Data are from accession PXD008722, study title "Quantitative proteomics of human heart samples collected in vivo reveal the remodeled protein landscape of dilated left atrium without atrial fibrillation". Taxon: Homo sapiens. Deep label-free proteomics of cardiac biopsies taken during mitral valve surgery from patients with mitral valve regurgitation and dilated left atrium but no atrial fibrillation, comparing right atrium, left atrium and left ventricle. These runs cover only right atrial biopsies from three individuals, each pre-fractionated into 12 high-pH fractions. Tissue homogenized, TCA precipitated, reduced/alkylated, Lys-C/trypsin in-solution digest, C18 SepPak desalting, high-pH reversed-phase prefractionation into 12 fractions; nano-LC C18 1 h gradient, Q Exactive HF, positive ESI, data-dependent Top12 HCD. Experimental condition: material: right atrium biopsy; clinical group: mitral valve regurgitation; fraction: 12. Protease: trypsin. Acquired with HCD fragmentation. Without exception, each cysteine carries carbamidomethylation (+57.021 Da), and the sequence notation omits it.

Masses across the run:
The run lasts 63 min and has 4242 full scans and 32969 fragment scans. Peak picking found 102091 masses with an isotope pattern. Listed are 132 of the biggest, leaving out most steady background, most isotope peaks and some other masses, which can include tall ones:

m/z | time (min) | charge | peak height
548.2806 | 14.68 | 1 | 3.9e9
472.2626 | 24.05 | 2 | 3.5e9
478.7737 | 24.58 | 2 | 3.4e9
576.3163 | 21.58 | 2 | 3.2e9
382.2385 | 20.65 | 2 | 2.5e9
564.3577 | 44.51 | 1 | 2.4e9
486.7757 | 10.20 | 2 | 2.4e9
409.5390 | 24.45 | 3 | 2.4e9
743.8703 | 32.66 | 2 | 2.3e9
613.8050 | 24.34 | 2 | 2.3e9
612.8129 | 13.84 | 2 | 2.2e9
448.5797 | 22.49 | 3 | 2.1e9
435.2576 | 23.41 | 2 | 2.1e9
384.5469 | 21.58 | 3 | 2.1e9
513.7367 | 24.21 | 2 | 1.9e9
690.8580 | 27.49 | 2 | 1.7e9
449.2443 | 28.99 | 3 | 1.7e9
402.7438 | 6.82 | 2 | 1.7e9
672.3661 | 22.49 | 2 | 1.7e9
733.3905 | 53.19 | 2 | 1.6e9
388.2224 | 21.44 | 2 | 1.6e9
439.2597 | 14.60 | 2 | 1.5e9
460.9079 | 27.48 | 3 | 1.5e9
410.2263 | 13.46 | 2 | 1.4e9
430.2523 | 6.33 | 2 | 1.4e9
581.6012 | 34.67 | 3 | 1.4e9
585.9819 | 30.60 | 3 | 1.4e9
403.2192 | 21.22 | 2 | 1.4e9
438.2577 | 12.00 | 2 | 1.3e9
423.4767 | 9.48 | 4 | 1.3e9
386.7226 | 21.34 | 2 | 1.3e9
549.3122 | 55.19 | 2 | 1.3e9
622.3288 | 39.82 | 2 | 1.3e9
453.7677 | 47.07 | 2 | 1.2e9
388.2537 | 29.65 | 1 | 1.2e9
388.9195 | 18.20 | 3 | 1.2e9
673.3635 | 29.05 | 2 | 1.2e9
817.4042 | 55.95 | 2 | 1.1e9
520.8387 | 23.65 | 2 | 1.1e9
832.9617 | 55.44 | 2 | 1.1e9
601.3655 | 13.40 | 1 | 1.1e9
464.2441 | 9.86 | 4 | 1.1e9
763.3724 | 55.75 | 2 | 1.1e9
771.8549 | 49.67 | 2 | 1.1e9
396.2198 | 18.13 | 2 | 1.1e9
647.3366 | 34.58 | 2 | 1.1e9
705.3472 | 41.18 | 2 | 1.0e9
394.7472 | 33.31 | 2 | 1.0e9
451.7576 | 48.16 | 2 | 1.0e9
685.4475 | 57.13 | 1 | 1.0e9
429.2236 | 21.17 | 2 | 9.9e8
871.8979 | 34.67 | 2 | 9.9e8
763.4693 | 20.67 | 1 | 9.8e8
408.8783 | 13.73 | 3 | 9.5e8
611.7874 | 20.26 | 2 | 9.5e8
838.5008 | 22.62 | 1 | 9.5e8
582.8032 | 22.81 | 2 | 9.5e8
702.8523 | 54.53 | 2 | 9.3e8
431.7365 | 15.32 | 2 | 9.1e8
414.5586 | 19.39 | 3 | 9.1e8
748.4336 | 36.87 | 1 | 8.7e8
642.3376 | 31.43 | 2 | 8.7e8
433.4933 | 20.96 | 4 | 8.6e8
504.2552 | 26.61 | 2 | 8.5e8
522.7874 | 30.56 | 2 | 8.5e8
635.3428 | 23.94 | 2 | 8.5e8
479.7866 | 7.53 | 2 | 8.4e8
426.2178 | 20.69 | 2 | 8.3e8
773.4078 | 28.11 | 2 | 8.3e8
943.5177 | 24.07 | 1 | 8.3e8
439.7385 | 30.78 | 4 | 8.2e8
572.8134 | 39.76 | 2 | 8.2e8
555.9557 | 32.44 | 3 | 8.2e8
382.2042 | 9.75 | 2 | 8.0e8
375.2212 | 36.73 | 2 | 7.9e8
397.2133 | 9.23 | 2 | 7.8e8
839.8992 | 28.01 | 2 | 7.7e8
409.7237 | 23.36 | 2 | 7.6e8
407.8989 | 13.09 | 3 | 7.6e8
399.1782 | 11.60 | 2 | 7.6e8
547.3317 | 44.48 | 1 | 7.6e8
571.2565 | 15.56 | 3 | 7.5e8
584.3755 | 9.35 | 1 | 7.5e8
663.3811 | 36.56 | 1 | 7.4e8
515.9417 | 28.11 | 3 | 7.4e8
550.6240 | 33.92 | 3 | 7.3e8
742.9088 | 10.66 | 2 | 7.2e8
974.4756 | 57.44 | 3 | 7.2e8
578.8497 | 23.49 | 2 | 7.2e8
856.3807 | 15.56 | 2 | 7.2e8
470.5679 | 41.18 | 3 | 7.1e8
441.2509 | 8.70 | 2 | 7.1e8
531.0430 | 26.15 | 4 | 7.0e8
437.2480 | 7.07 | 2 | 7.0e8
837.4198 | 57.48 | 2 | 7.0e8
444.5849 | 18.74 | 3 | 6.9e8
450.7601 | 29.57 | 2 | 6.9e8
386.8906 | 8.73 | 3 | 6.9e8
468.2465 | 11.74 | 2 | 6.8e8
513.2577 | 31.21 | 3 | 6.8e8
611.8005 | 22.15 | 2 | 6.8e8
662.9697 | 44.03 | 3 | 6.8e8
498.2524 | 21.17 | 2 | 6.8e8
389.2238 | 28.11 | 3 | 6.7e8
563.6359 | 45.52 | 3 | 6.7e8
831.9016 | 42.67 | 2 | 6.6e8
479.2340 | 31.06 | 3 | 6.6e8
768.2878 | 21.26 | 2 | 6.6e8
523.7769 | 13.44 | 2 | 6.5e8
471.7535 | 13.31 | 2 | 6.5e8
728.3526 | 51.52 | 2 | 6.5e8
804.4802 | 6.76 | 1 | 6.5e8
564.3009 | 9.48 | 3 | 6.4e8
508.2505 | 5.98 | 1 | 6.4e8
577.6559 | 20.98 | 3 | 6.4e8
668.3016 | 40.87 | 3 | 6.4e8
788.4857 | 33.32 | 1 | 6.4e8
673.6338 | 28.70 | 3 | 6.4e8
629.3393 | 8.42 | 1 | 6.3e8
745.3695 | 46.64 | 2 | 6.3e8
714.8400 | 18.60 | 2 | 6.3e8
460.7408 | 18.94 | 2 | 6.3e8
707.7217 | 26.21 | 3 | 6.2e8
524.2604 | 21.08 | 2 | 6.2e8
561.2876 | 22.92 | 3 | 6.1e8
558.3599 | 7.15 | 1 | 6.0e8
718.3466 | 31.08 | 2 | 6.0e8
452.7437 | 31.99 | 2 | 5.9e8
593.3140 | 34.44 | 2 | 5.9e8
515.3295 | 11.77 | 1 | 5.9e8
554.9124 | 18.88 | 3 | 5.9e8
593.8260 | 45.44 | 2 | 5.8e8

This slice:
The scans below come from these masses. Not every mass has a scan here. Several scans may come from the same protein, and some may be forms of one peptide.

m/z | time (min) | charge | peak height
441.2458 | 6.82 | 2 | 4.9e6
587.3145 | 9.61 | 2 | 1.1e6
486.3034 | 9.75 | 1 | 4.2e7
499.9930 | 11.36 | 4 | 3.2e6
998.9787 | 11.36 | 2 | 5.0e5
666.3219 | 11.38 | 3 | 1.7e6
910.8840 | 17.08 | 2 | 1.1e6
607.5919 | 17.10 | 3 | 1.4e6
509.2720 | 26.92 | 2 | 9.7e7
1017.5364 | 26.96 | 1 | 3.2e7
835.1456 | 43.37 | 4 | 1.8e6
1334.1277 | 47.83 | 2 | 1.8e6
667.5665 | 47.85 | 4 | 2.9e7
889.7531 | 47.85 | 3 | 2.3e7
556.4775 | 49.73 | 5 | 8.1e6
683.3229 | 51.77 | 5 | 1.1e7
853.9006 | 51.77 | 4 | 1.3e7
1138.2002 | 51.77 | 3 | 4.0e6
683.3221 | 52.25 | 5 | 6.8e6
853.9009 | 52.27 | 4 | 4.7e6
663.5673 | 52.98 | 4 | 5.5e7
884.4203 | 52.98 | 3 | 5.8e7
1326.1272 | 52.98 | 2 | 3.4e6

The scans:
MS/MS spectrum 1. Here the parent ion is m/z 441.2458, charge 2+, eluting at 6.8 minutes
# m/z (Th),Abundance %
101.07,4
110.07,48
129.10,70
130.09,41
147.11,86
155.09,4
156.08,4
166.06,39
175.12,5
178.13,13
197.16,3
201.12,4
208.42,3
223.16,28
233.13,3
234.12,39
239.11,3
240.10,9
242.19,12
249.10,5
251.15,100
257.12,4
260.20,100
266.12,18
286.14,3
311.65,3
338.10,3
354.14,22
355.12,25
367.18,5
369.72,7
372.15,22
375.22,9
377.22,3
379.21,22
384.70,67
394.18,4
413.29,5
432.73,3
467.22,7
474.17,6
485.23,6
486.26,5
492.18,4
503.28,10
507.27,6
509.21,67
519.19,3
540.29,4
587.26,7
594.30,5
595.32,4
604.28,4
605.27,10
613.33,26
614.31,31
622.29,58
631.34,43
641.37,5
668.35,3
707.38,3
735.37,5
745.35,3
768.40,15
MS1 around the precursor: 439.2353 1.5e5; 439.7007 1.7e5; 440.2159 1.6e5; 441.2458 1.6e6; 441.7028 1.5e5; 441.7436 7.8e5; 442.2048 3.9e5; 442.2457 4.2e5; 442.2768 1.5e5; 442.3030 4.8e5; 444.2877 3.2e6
Match: LHQQDIK (0.99)
Protein: Microtubule-associated tumor suppressor 1 (MTUS1, Q9ULD2)
Peaks accounted for:
147.11 y1 +K
260.20 y2 +I
375.22 y3 +D
503.28 y4 +Q
631.34 y5 +Q
768.40 y6 +H
384.70 y6 2+
251.15 b2 +LH
379.21 b3 +Q
507.27 b4 +Q
622.29 b5 +D
311.65 b5 2+
735.37 b6 +I
129.10 y1-H2O
130.09 y1-NH3
242.19 y2-H2O
486.26 y4-NH3
613.33 y5-H2O
614.31 y5-NH3
604.28 b5-H2O
605.27 b5-NH3
223.16 a2
594.30 a5
707.38 a6
432.73 parent-NH3 2+
257.12 QQ internal
266.12 HQ internal
372.15 QQD internal
394.18 HQQ internal
485.23 QQDI internal
509.21 HQQD internal
101.07 imm(Q)
110.07 imm(H)

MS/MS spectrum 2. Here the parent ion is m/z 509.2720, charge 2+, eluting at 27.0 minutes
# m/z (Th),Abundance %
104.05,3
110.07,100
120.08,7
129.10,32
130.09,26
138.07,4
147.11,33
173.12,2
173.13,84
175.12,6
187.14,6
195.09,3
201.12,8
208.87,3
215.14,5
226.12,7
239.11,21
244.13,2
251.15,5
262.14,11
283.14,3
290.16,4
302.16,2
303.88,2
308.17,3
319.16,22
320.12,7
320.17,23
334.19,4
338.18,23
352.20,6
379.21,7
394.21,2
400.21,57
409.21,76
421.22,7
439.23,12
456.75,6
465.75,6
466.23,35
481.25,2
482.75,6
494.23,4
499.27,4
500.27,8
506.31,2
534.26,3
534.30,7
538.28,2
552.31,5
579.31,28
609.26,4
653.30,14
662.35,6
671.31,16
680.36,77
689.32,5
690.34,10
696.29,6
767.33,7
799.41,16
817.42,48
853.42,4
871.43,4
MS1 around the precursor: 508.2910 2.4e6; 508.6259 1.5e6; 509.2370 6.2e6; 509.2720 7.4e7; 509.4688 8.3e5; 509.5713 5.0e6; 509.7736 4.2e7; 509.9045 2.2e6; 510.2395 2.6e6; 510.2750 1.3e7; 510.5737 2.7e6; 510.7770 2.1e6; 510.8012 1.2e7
Match: SLHTLFGDK (0.99)
Protein: Albumin (ALB, P02768)
Peaks accounted for:
147.11 y1 +K
262.14 y2 +D
319.16 y3 +G
466.23 y4 +F
579.31 y5 +L
290.16 y5 2+
680.36 y6 +T
817.42 y7 +H
409.21 y7 2+
465.75 y8 2+ +L
201.12 b2 +SL
338.18 b3 +H
439.23 b4 +T
552.31 b5 +L
871.43 b8 +FGD
129.10 y1-H2O
130.09 y1-NH3
244.13 y2-H2O
662.35 y6-H2O
799.41 y7-H2O
400.21 y7-H2O 2+
456.75 y8-H2O 2+
320.17 b3-H2O
421.22 b4-H2O
534.30 b5-H2O
853.42 b8-H2O
173.13 a2
500.27 parent-H2O 2+
187.14 TL-CO internal
215.14 TL internal
239.11 HT internal
251.15 LH internal
320.12 FGD internal
334.19 LHT-H2O internal
352.20 LHT internal
499.27 HTLF internal
110.07 imm(H)
120.08 imm(F)

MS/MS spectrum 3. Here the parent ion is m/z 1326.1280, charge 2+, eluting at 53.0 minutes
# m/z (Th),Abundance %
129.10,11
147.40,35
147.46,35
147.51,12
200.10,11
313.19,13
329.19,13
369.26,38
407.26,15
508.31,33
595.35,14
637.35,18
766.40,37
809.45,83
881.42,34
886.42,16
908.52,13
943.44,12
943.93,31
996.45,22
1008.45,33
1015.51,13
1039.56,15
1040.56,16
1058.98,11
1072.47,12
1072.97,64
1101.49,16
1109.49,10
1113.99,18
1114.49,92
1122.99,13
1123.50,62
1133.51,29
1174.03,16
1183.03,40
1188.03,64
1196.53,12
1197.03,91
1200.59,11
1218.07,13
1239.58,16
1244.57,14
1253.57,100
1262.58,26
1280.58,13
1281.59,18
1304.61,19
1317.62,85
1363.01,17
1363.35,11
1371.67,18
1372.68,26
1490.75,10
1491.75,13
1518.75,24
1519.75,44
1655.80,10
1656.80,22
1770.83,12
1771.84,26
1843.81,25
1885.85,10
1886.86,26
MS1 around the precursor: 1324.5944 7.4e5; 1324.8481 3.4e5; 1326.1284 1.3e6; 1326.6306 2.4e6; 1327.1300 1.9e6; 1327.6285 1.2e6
Match: LVRPEVDVMCTAFHDN(+0.98)EETFLK (0.99)
Protein: Albumin (ALB, P02768)
Peaks accounted for:
407.26 y3 +FLK
508.31 y4 +T
637.35 y5 +E
766.40 y6 +E
881.42 y7 +N(+0.98)
996.45 y8 +D
1133.51 y9 +H
1280.58 y10 +F
369.26 b3 +LVR
595.35 b5 +PE
809.45 b7 +VD
908.52 b8 +V
1039.56 b9 +M
1371.67 b12 +CTA
1518.75 b13 +F
1655.80 b14 +H
1770.83 b15 +D
1885.85 b16 +N(+0.98)
943.44 b16 2+
1072.47 b18 2+ +EE
1122.99 b19 2+ +T
1196.53 b20 2+ +F
129.10 y1-H2O
1113.99 b19-H2O 2+
1114.49 b19-NH3 2+
1188.03 b20-NH3 2+
1244.57 b21-NH3 2+
1490.75 a13
1317.62 parent-NH3 2+
1040.56 b9 13C
1281.59 y10 13C
1372.68 b12 13C
1491.75 a13 13C

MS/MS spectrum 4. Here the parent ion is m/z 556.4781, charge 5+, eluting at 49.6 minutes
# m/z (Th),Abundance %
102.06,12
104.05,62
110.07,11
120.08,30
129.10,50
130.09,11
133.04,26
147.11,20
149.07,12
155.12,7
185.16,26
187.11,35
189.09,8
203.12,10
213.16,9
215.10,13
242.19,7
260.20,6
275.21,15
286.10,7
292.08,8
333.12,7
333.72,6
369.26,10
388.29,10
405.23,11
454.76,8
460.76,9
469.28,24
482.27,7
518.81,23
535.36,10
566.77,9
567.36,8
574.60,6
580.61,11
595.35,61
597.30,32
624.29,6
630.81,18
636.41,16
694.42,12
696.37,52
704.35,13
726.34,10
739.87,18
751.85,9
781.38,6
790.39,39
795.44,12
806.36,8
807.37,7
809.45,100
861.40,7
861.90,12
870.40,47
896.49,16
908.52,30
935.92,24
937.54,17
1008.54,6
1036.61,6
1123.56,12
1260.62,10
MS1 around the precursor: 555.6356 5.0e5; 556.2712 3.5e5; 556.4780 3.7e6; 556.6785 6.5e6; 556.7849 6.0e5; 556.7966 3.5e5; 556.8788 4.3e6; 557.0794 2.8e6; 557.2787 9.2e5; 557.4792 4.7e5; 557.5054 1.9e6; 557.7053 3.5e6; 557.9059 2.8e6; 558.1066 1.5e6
Compared with scan 3, this peptide measures about 127.11 Da heavier. Shared peaks include that scan's b3, b5, b7 and b8. Moved by the same mass: that scan's y7 to 1008.54 (y8 here), y8 to 1123.56 (y9 here), y9 to 1260.62 (y10 here).
Match: LVRPEVDVMCTAFHDNEETFLKK (0.99)
Protein: Albumin (ALB, P02768)
Peaks accounted for:
147.11 y1 +K
275.21 y2 +K
388.29 y3 +L
535.36 y4 +F
636.41 y5 +T
1008.54 y8 +NEE
1123.56 y9 +D
1260.62 y10 +H
630.81 y10 2+
704.35 y11 2+ +F
739.87 y12 2+ +A
790.39 y13 2+ +T
870.40 y14 2+ +C
580.61 y14 3+
935.92 y15 2+ +M
624.29 y15 3+
213.16 b2 +LV
369.26 b3 +R
595.35 b5 +PE
694.42 b6 +V
809.45 b7 +D
405.23 b7 2+
908.52 b8 +V
454.76 b8 2+
129.10 y1-H2O
130.09 y1-NH3
781.38 y13-H2O 2+
861.40 y14-H2O 2+
861.90 y14-NH3 2+
185.16 a2
567.36 a5
187.11 VD-CO internal
215.10 VD internal
242.19 LK internal
292.08 MC internal
333.12 CTA internal
482.27 VRPE internal
102.06 imm(E)
104.05 imm(M)
110.07 imm(H)
120.08 imm(F)
133.04 imm(C(cam))

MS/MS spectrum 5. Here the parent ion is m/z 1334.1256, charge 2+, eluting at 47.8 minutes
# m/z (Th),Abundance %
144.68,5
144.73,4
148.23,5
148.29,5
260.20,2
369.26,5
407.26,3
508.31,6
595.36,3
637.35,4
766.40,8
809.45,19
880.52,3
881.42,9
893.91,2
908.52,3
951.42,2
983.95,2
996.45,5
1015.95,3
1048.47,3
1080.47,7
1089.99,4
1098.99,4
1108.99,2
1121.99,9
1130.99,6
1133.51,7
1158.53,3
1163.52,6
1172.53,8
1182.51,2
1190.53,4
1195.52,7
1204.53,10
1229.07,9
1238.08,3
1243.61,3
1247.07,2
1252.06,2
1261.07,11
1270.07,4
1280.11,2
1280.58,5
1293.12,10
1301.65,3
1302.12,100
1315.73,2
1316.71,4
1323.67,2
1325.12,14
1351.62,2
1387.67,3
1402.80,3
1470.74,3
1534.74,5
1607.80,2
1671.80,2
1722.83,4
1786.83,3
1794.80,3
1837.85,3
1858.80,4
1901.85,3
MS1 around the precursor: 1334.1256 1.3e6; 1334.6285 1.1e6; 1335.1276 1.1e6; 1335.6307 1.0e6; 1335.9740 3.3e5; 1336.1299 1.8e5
Compared with scan 3, this peptide measures about 16.00 Da heavier. Recurring here: that scan's y3, y4, y5, y6, y7, y8, y9 and y10. Moved by the same mass: that scan's b12 to 1387.67, b13 to 1534.74, b14 to 1671.80, b15 to 1786.83, b16 to 1901.85.
Match: LVRPEVDVM(+15.99)CTAFHDN(+0.98)EETFLK (0.99)
Protein: Albumin (ALB, P02768)
Peaks accounted for:
260.20 y2 +LK
407.26 y3 +F
508.31 y4 +T
637.35 y5 +E
766.40 y6 +E
881.42 y7 +N(+0.98)
996.45 y8 +D
1133.51 y9 +H
1280.58 y10 +F
1351.62 y11 +A
1858.80 y15
369.26 b3 +LVR
595.36 b5 +PE
809.45 b7 +VD
908.52 b8 +V
1387.67 b12
1534.74 b13 +F
1671.80 b14 +H
1786.83 b15 +D
893.91 b15 2+
1901.85 b16 +N(+0.98)
951.42 b16 2+
1015.95 b17 2+ +E
1080.47 b18 2+ +E
1130.99 b19 2+ +T
1204.53 b20 2+ +F
1261.07 b21 2+ +L
1794.80 y15-CH4SO
1323.67 b12-CH4SO
1470.74 b13-CH4SO
1607.80 b14-CH4SO
1722.83 b15-CH4SO
1837.85 b16-CH4SO
1121.99 b19-H2O 2+
1195.52 b20-H2O 2+
1252.06 b21-H2O 2+
880.52 a8
1302.12 parent-CH4SO 2+
1325.12 parent-H2O 2+

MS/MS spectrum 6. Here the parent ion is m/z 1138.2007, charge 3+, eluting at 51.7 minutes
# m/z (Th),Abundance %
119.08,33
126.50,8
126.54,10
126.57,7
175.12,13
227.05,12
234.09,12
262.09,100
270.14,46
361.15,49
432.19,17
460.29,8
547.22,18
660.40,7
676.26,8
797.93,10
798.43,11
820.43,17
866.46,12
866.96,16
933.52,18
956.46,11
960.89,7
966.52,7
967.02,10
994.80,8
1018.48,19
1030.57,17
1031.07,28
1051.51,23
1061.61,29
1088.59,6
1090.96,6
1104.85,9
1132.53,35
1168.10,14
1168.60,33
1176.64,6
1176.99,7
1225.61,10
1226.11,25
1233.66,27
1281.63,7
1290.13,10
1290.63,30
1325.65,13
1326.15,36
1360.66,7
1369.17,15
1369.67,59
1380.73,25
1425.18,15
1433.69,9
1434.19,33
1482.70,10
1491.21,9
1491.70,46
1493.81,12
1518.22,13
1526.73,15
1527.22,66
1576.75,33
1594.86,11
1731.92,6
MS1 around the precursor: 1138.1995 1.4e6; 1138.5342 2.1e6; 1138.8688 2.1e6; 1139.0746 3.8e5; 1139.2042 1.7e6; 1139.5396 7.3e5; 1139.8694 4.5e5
Match: TCVADESAEN(+0.98)CDKSLHTLFGDKLCTVATLR (0.95)
Protein: Albumin (ALB, P02768)
Peaks accounted for:
175.12 y1 +R
460.29 y4 +ATL
660.40 y6 +TV
820.43 y7 +C
933.52 y8 +L
1061.61 y9 +K
1176.64 y10 +D
1233.66 y11 +G
1380.73 y12 +F
1493.81 y13 +L
1594.86 y14 +T
797.93 y14 2+
1731.92 y15 +H
866.46 y15 2+
966.52 y17 2+ +SL
1030.57 y18 2+ +K
1168.10 y20 2+ +CD
1225.61 y21 2+ +N(+0.98)
1290.13 y22 2+ +E
1325.65 y23 2+ +A
1369.17 y24 2+ +S
1433.69 y25 2+ +E
1491.21 y26 2+ +D
1526.73 y27 2+ +A
262.09 b2 +TC
361.15 b3 +V
432.19 b4 +A
547.22 b5 +D
676.26 b6 +E
1360.66 y24-NH3 2+
1425.18 y25-NH3 2+
1518.22 y27-NH3 2+
234.09 a2
1132.53 parent-NH3 3+
798.43 y14 2+ 13C
866.96 y15 2+ 13C
967.02 y17 2+ 13C
1031.07 y18 2+ 13C
1168.60 y20 2+ 13C
1226.11 y21 2+ 13C
1290.63 y22 2+ 13C
1326.15 y23 2+ 13C

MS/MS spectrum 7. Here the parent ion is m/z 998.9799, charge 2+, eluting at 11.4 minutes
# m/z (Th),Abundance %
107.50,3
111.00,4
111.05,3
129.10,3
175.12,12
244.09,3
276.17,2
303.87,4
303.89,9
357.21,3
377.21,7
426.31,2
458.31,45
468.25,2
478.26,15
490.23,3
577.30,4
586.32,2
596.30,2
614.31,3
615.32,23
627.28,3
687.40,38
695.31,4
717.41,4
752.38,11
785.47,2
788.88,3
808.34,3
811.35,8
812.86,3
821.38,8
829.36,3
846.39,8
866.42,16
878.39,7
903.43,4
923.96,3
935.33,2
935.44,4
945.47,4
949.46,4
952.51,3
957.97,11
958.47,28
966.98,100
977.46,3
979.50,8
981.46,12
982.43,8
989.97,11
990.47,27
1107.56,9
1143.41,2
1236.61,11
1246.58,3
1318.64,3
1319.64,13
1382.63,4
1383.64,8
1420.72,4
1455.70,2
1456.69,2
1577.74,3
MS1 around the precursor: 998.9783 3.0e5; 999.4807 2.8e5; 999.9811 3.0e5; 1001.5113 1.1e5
Match: KLDQEM(+15.99)EQLNHHTTTR (0.99)
Protein: DNA repair protein RAD50 (RAD50, Q92878)
Peaks accounted for:
175.12 y1 +R
276.17 y2 +T
377.21 y3 +T
478.26 y4 +T
615.32 y5 +H
752.38 y6 +H
866.42 y7 +N
979.50 y8 +L
1107.56 y9 +Q
1236.61 y10 +E
1383.64 y11 +M(+15.99)
878.39 y14 2+ +DQE
357.21 b3 +KLD
614.31 b5 +QE
1382.63 b11
1319.64 y11-CH4SO
846.39 y14-CH4SO 2+
468.25 b4-NH3
596.30 b5-H2O
1318.64 b11-CH4SO
1455.70 b12-CH4SO
586.32 a5
966.98 parent-CH4SO 2+
989.97 parent-H2O 2+
990.47 parent-NH3 2+
1456.69 b12-CH4SO 13C

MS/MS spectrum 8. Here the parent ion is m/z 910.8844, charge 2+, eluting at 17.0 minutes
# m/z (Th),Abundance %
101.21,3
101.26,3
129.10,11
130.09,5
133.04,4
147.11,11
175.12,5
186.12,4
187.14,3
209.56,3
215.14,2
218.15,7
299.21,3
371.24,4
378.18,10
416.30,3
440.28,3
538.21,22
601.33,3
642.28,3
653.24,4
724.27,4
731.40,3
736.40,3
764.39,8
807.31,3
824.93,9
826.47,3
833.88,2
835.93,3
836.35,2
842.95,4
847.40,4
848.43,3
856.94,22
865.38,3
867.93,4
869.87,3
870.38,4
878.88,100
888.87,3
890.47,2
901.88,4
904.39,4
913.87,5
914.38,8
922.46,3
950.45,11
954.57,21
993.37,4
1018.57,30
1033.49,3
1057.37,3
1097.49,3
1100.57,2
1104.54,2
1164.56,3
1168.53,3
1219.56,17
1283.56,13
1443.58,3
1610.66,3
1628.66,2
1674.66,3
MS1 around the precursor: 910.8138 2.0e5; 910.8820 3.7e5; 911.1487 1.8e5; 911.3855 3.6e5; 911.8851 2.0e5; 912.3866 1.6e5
Match: TLRETYGEM(+15.99)ADCCAK (0.99)
Protein: Albumin (ALB, P02768)
Peaks accounted for:
147.11 y1 +K
218.15 y2 +A
378.18 y3 +C
538.21 y4 +C
653.24 y5 +D
724.27 y6 +A
1057.37 y9 +GEM(+15.99)
215.14 b2 +TL
371.24 b3 +R
601.33 b5 +ET
764.39 b6 +Y
950.45 b8 +GE
1097.49 b9 +M(+15.99)
1168.53 b10 +A
1283.56 b11 +D
642.28 b11 2+
1443.58 b12 +C
1674.66 b14 +CA
129.10 y1-H2O
130.09 y1-NH3
807.31 y7-CH4SO
993.37 y9-CH4SO
1033.49 b9-CH4SO
1104.54 b10-CH4SO
1219.56 b11-CH4SO
1610.66 b14-CH4SO
187.14 a2
736.40 a6
922.46 a8
878.88 parent-CH4SO 2+
901.88 parent-H2O 2+
133.04 imm(C(cam))

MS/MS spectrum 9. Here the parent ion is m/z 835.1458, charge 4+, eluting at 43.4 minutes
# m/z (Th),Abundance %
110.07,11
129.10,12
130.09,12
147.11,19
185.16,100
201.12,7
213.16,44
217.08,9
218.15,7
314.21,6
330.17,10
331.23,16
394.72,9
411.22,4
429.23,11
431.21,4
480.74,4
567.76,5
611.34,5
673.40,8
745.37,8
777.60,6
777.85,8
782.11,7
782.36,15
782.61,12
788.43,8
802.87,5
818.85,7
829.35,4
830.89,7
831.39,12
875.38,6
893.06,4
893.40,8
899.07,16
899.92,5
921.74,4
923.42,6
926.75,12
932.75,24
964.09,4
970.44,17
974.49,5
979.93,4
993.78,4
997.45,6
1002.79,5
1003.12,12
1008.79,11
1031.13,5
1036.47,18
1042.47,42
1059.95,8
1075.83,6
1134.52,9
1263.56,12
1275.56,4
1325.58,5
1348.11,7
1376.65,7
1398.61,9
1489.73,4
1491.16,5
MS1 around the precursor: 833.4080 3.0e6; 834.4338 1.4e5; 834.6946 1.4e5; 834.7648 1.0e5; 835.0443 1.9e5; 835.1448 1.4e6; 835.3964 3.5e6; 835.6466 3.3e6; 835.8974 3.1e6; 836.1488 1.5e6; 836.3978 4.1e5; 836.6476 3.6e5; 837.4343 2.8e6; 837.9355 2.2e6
Match: LVTDLTKVHTE(-18.01)CCHGDLLECADDRADLAK (0.55); or LVTDLTKVHT(-18.01)ECCHGDLLECADDRADLAK (0.15); or LVTDLT(-18.01)KVHTECCHGDLLECADDRADLAK (0.05); or something unlisted (0.25)
Protein: Albumin (ALB, P02768), if the peptide is right
Peaks accounted for, assuming the first:
147.11 y1 +K
218.15 y2 +A
331.23 y3 +L
673.40 y6 +RAD
788.43 y7 +D
394.72 y7 2+
974.49 y9 +AD
1134.52 y10 +C
567.76 y10 2+
1263.56 y11 +E
1376.65 y12 +L
1489.73 y13 +L
745.37 y13 2+
831.39 y15 2+ +GD
899.92 y16 2+ +H
979.93 y17 2+ +C
1059.95 y18 2+ +C
1348.11 y23 2+
899.07 y23 3+
1398.61 y24 2+ +T
932.75 y24 3+
970.44 y25 3+ +L
1008.79 y26 3+ +D
1042.47 y27 3+ +T
782.11 y27 4+
213.16 b2 +LV
314.21 b3 +T
429.23 b4 +D
1003.12 b26 3+
129.10 y1-H2O
130.09 y1-NH3
201.12 y2-NH3
411.22 b4-H2O
185.16 a2
830.89 parent-NH3 4+
217.08 TD internal
330.17 TDL internal
431.21 TDLT internal
110.07 imm(H)
782.36 y27 4+ 13C
782.61 y27 4+ 13C2

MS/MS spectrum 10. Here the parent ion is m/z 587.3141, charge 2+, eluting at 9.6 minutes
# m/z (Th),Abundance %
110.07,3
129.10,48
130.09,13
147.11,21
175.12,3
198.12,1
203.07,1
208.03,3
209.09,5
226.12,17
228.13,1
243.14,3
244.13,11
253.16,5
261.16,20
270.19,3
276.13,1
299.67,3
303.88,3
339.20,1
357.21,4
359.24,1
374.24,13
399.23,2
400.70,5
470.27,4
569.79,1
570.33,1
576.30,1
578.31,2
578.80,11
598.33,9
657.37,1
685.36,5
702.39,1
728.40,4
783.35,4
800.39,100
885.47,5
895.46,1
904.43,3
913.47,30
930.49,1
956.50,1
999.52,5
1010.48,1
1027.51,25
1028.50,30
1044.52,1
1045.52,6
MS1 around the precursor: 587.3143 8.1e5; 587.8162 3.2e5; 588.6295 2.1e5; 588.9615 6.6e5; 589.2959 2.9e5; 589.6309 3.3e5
Match: LREAQSDLNK (0.99)
Protein: E3 ubiquitin-protein ligase BRE1A (RNF20, Q5VTR2)
Peaks accounted for:
147.11 y1 +K
261.16 y2 +N
374.24 y3 +L
576.30 y5 +SD
904.43 y8 +EAQ
270.19 b2 +LR
399.23 b3 +E
470.27 b4 +A
598.33 b5 +Q
299.67 b5 2+
685.36 b6 +S
800.39 b7 +D
400.70 b7 2+
913.47 b8 +L
1027.51 b9 +N
129.10 y1-H2O
130.09 y1-NH3
243.14 y2-H2O
244.13 y2-NH3
357.21 y3-NH3
253.16 b2-NH3
783.35 b7-NH3
895.46 b8-H2O
1010.48 b9-NH3
570.33 a5
657.37 a6
885.47 a8
999.52 a9
578.31 parent-H2O 2+
578.80 parent-NH3 2+
203.07 SD internal
228.13 LN internal

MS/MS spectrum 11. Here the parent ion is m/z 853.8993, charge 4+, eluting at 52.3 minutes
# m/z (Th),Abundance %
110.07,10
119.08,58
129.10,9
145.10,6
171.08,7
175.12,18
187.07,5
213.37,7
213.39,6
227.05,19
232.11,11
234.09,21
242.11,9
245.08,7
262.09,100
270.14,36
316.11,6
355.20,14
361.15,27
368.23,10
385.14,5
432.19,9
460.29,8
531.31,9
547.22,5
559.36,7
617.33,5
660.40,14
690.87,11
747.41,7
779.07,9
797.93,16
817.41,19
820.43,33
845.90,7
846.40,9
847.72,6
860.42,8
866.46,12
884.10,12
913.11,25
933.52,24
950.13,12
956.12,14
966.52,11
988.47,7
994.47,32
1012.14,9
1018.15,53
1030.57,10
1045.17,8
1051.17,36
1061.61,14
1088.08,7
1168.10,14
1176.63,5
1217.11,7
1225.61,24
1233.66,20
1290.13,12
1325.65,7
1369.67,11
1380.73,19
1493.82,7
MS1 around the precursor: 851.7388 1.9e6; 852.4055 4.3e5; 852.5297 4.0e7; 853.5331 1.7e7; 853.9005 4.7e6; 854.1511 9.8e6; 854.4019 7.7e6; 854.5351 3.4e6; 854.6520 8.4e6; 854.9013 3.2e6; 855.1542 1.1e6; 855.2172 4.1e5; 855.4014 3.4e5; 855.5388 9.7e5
The same neutral mass as scan 6, at another charge. Recurring here: scan 6's y14 2+, y15 2+, y17 2+, y18 2+, y20 2+, y21 2+, y22 2+ and y23 2+.
Match: TCVADESAEN(+0.98)CDKSLHTLFGDKLCTVATLR (0.99)
Protein: Albumin (ALB, P02768)
Peaks accounted for:
175.12 y1 +R
460.29 y4 +ATL
559.36 y5 +V
660.40 y6 +T
820.43 y7 +C
933.52 y8 +L
1061.61 y9 +K
531.31 y9 2+
1176.63 y10 +D
1233.66 y11 +G
617.33 y11 2+
1380.73 y12 +F
690.87 y12 2+
1493.82 y13 +L
747.41 y13 2+
797.93 y14 2+ +T
866.46 y15 2+ +H
966.52 y17 2+ +SL
1030.57 y18 2+ +K
1088.08 y19 2+ +D
1168.10 y20 2+ +C
779.07 y20 3+
1225.61 y21 2+ +N(+0.98)
817.41 y21 3+
1290.13 y22 2+ +E
860.42 y22 3+
1325.65 y23 2+ +A
884.10 y23 3+
913.11 y24 3+ +S
956.12 y25 3+ +E
994.47 y26 3+ +D
1018.15 y27 3+ +A
1051.17 y28 3+ +V
262.09 b2 +TC
361.15 b3 +V
432.19 b4 +A
547.22 b5 +D
1217.11 y21-NH3 2+
234.09 a2
187.07 AD internal
245.08 DE internal
316.11 ADE internal
110.07 imm(H)

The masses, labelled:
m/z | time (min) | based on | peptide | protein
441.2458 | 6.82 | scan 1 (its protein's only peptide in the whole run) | LHQQDIK | MTUS1 (rests on one peptide)
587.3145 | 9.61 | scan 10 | LREAQSDLNK | RNF20
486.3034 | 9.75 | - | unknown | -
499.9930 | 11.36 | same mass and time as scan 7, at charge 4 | KLDQEM(+15.99)EQLNHHTTTR | RAD50
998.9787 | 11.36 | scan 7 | KLDQEM(+15.99)EQLNHHTTTR | RAD50
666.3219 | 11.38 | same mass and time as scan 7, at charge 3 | KLDQEM(+15.99)EQLNHHTTTR | RAD50
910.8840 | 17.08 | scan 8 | TLRETYGEM(+15.99)ADCCAK | ALB
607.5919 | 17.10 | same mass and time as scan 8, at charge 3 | TLRETYGEM(+15.99)ADCCAK | ALB
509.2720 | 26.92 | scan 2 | SLHTLFGDK | ALB
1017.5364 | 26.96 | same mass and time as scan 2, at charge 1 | SLHTLFGDK | ALB
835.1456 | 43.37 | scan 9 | LVTDLTKVHTE(-18.01)CCHGDLLECADDRADLAK (uncertain) | ALB, if the peptide is right
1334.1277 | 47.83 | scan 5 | LVRPEVDVM(+15.99)CTAFHDN(+0.98)EETFLK | ALB
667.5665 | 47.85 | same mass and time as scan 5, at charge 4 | LVRPEVDVM(+15.99)CTAFHDN(+0.98)EETFLK | ALB
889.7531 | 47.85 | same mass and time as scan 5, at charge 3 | LVRPEVDVM(+15.99)CTAFHDN(+0.98)EETFLK | ALB
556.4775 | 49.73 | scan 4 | LVRPEVDVMCTAFHDNEETFLKK | ALB
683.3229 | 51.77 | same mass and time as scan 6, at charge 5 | TCVADESAEN(+0.98)CDKSLHTLFGDKLCTVATLR | ALB
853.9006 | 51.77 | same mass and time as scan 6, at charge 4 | TCVADESAEN(+0.98)CDKSLHTLFGDKLCTVATLR | ALB
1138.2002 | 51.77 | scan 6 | TCVADESAEN(+0.98)CDKSLHTLFGDKLCTVATLR | ALB
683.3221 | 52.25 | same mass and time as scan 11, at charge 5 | TCVADESAEN(+0.98)CDKSLHTLFGDKLCTVATLR | ALB
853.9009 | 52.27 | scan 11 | TCVADESAEN(+0.98)CDKSLHTLFGDKLCTVATLR | ALB
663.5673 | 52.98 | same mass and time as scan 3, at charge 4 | LVRPEVDVMCTAFHDN(+0.98)EETFLK | ALB
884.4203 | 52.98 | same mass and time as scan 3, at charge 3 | LVRPEVDVMCTAFHDN(+0.98)EETFLK | ALB
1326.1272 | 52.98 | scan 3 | LVRPEVDVMCTAFHDN(+0.98)EETFLK | ALB

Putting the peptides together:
- Scans 2, 3, 4, 5, 6, 8 and 11: 5 peptides of Albumin (ALB, P02768). These scans cover residues 76-117 and 139-161 of its 609 residues. Scan 9 may belong here too.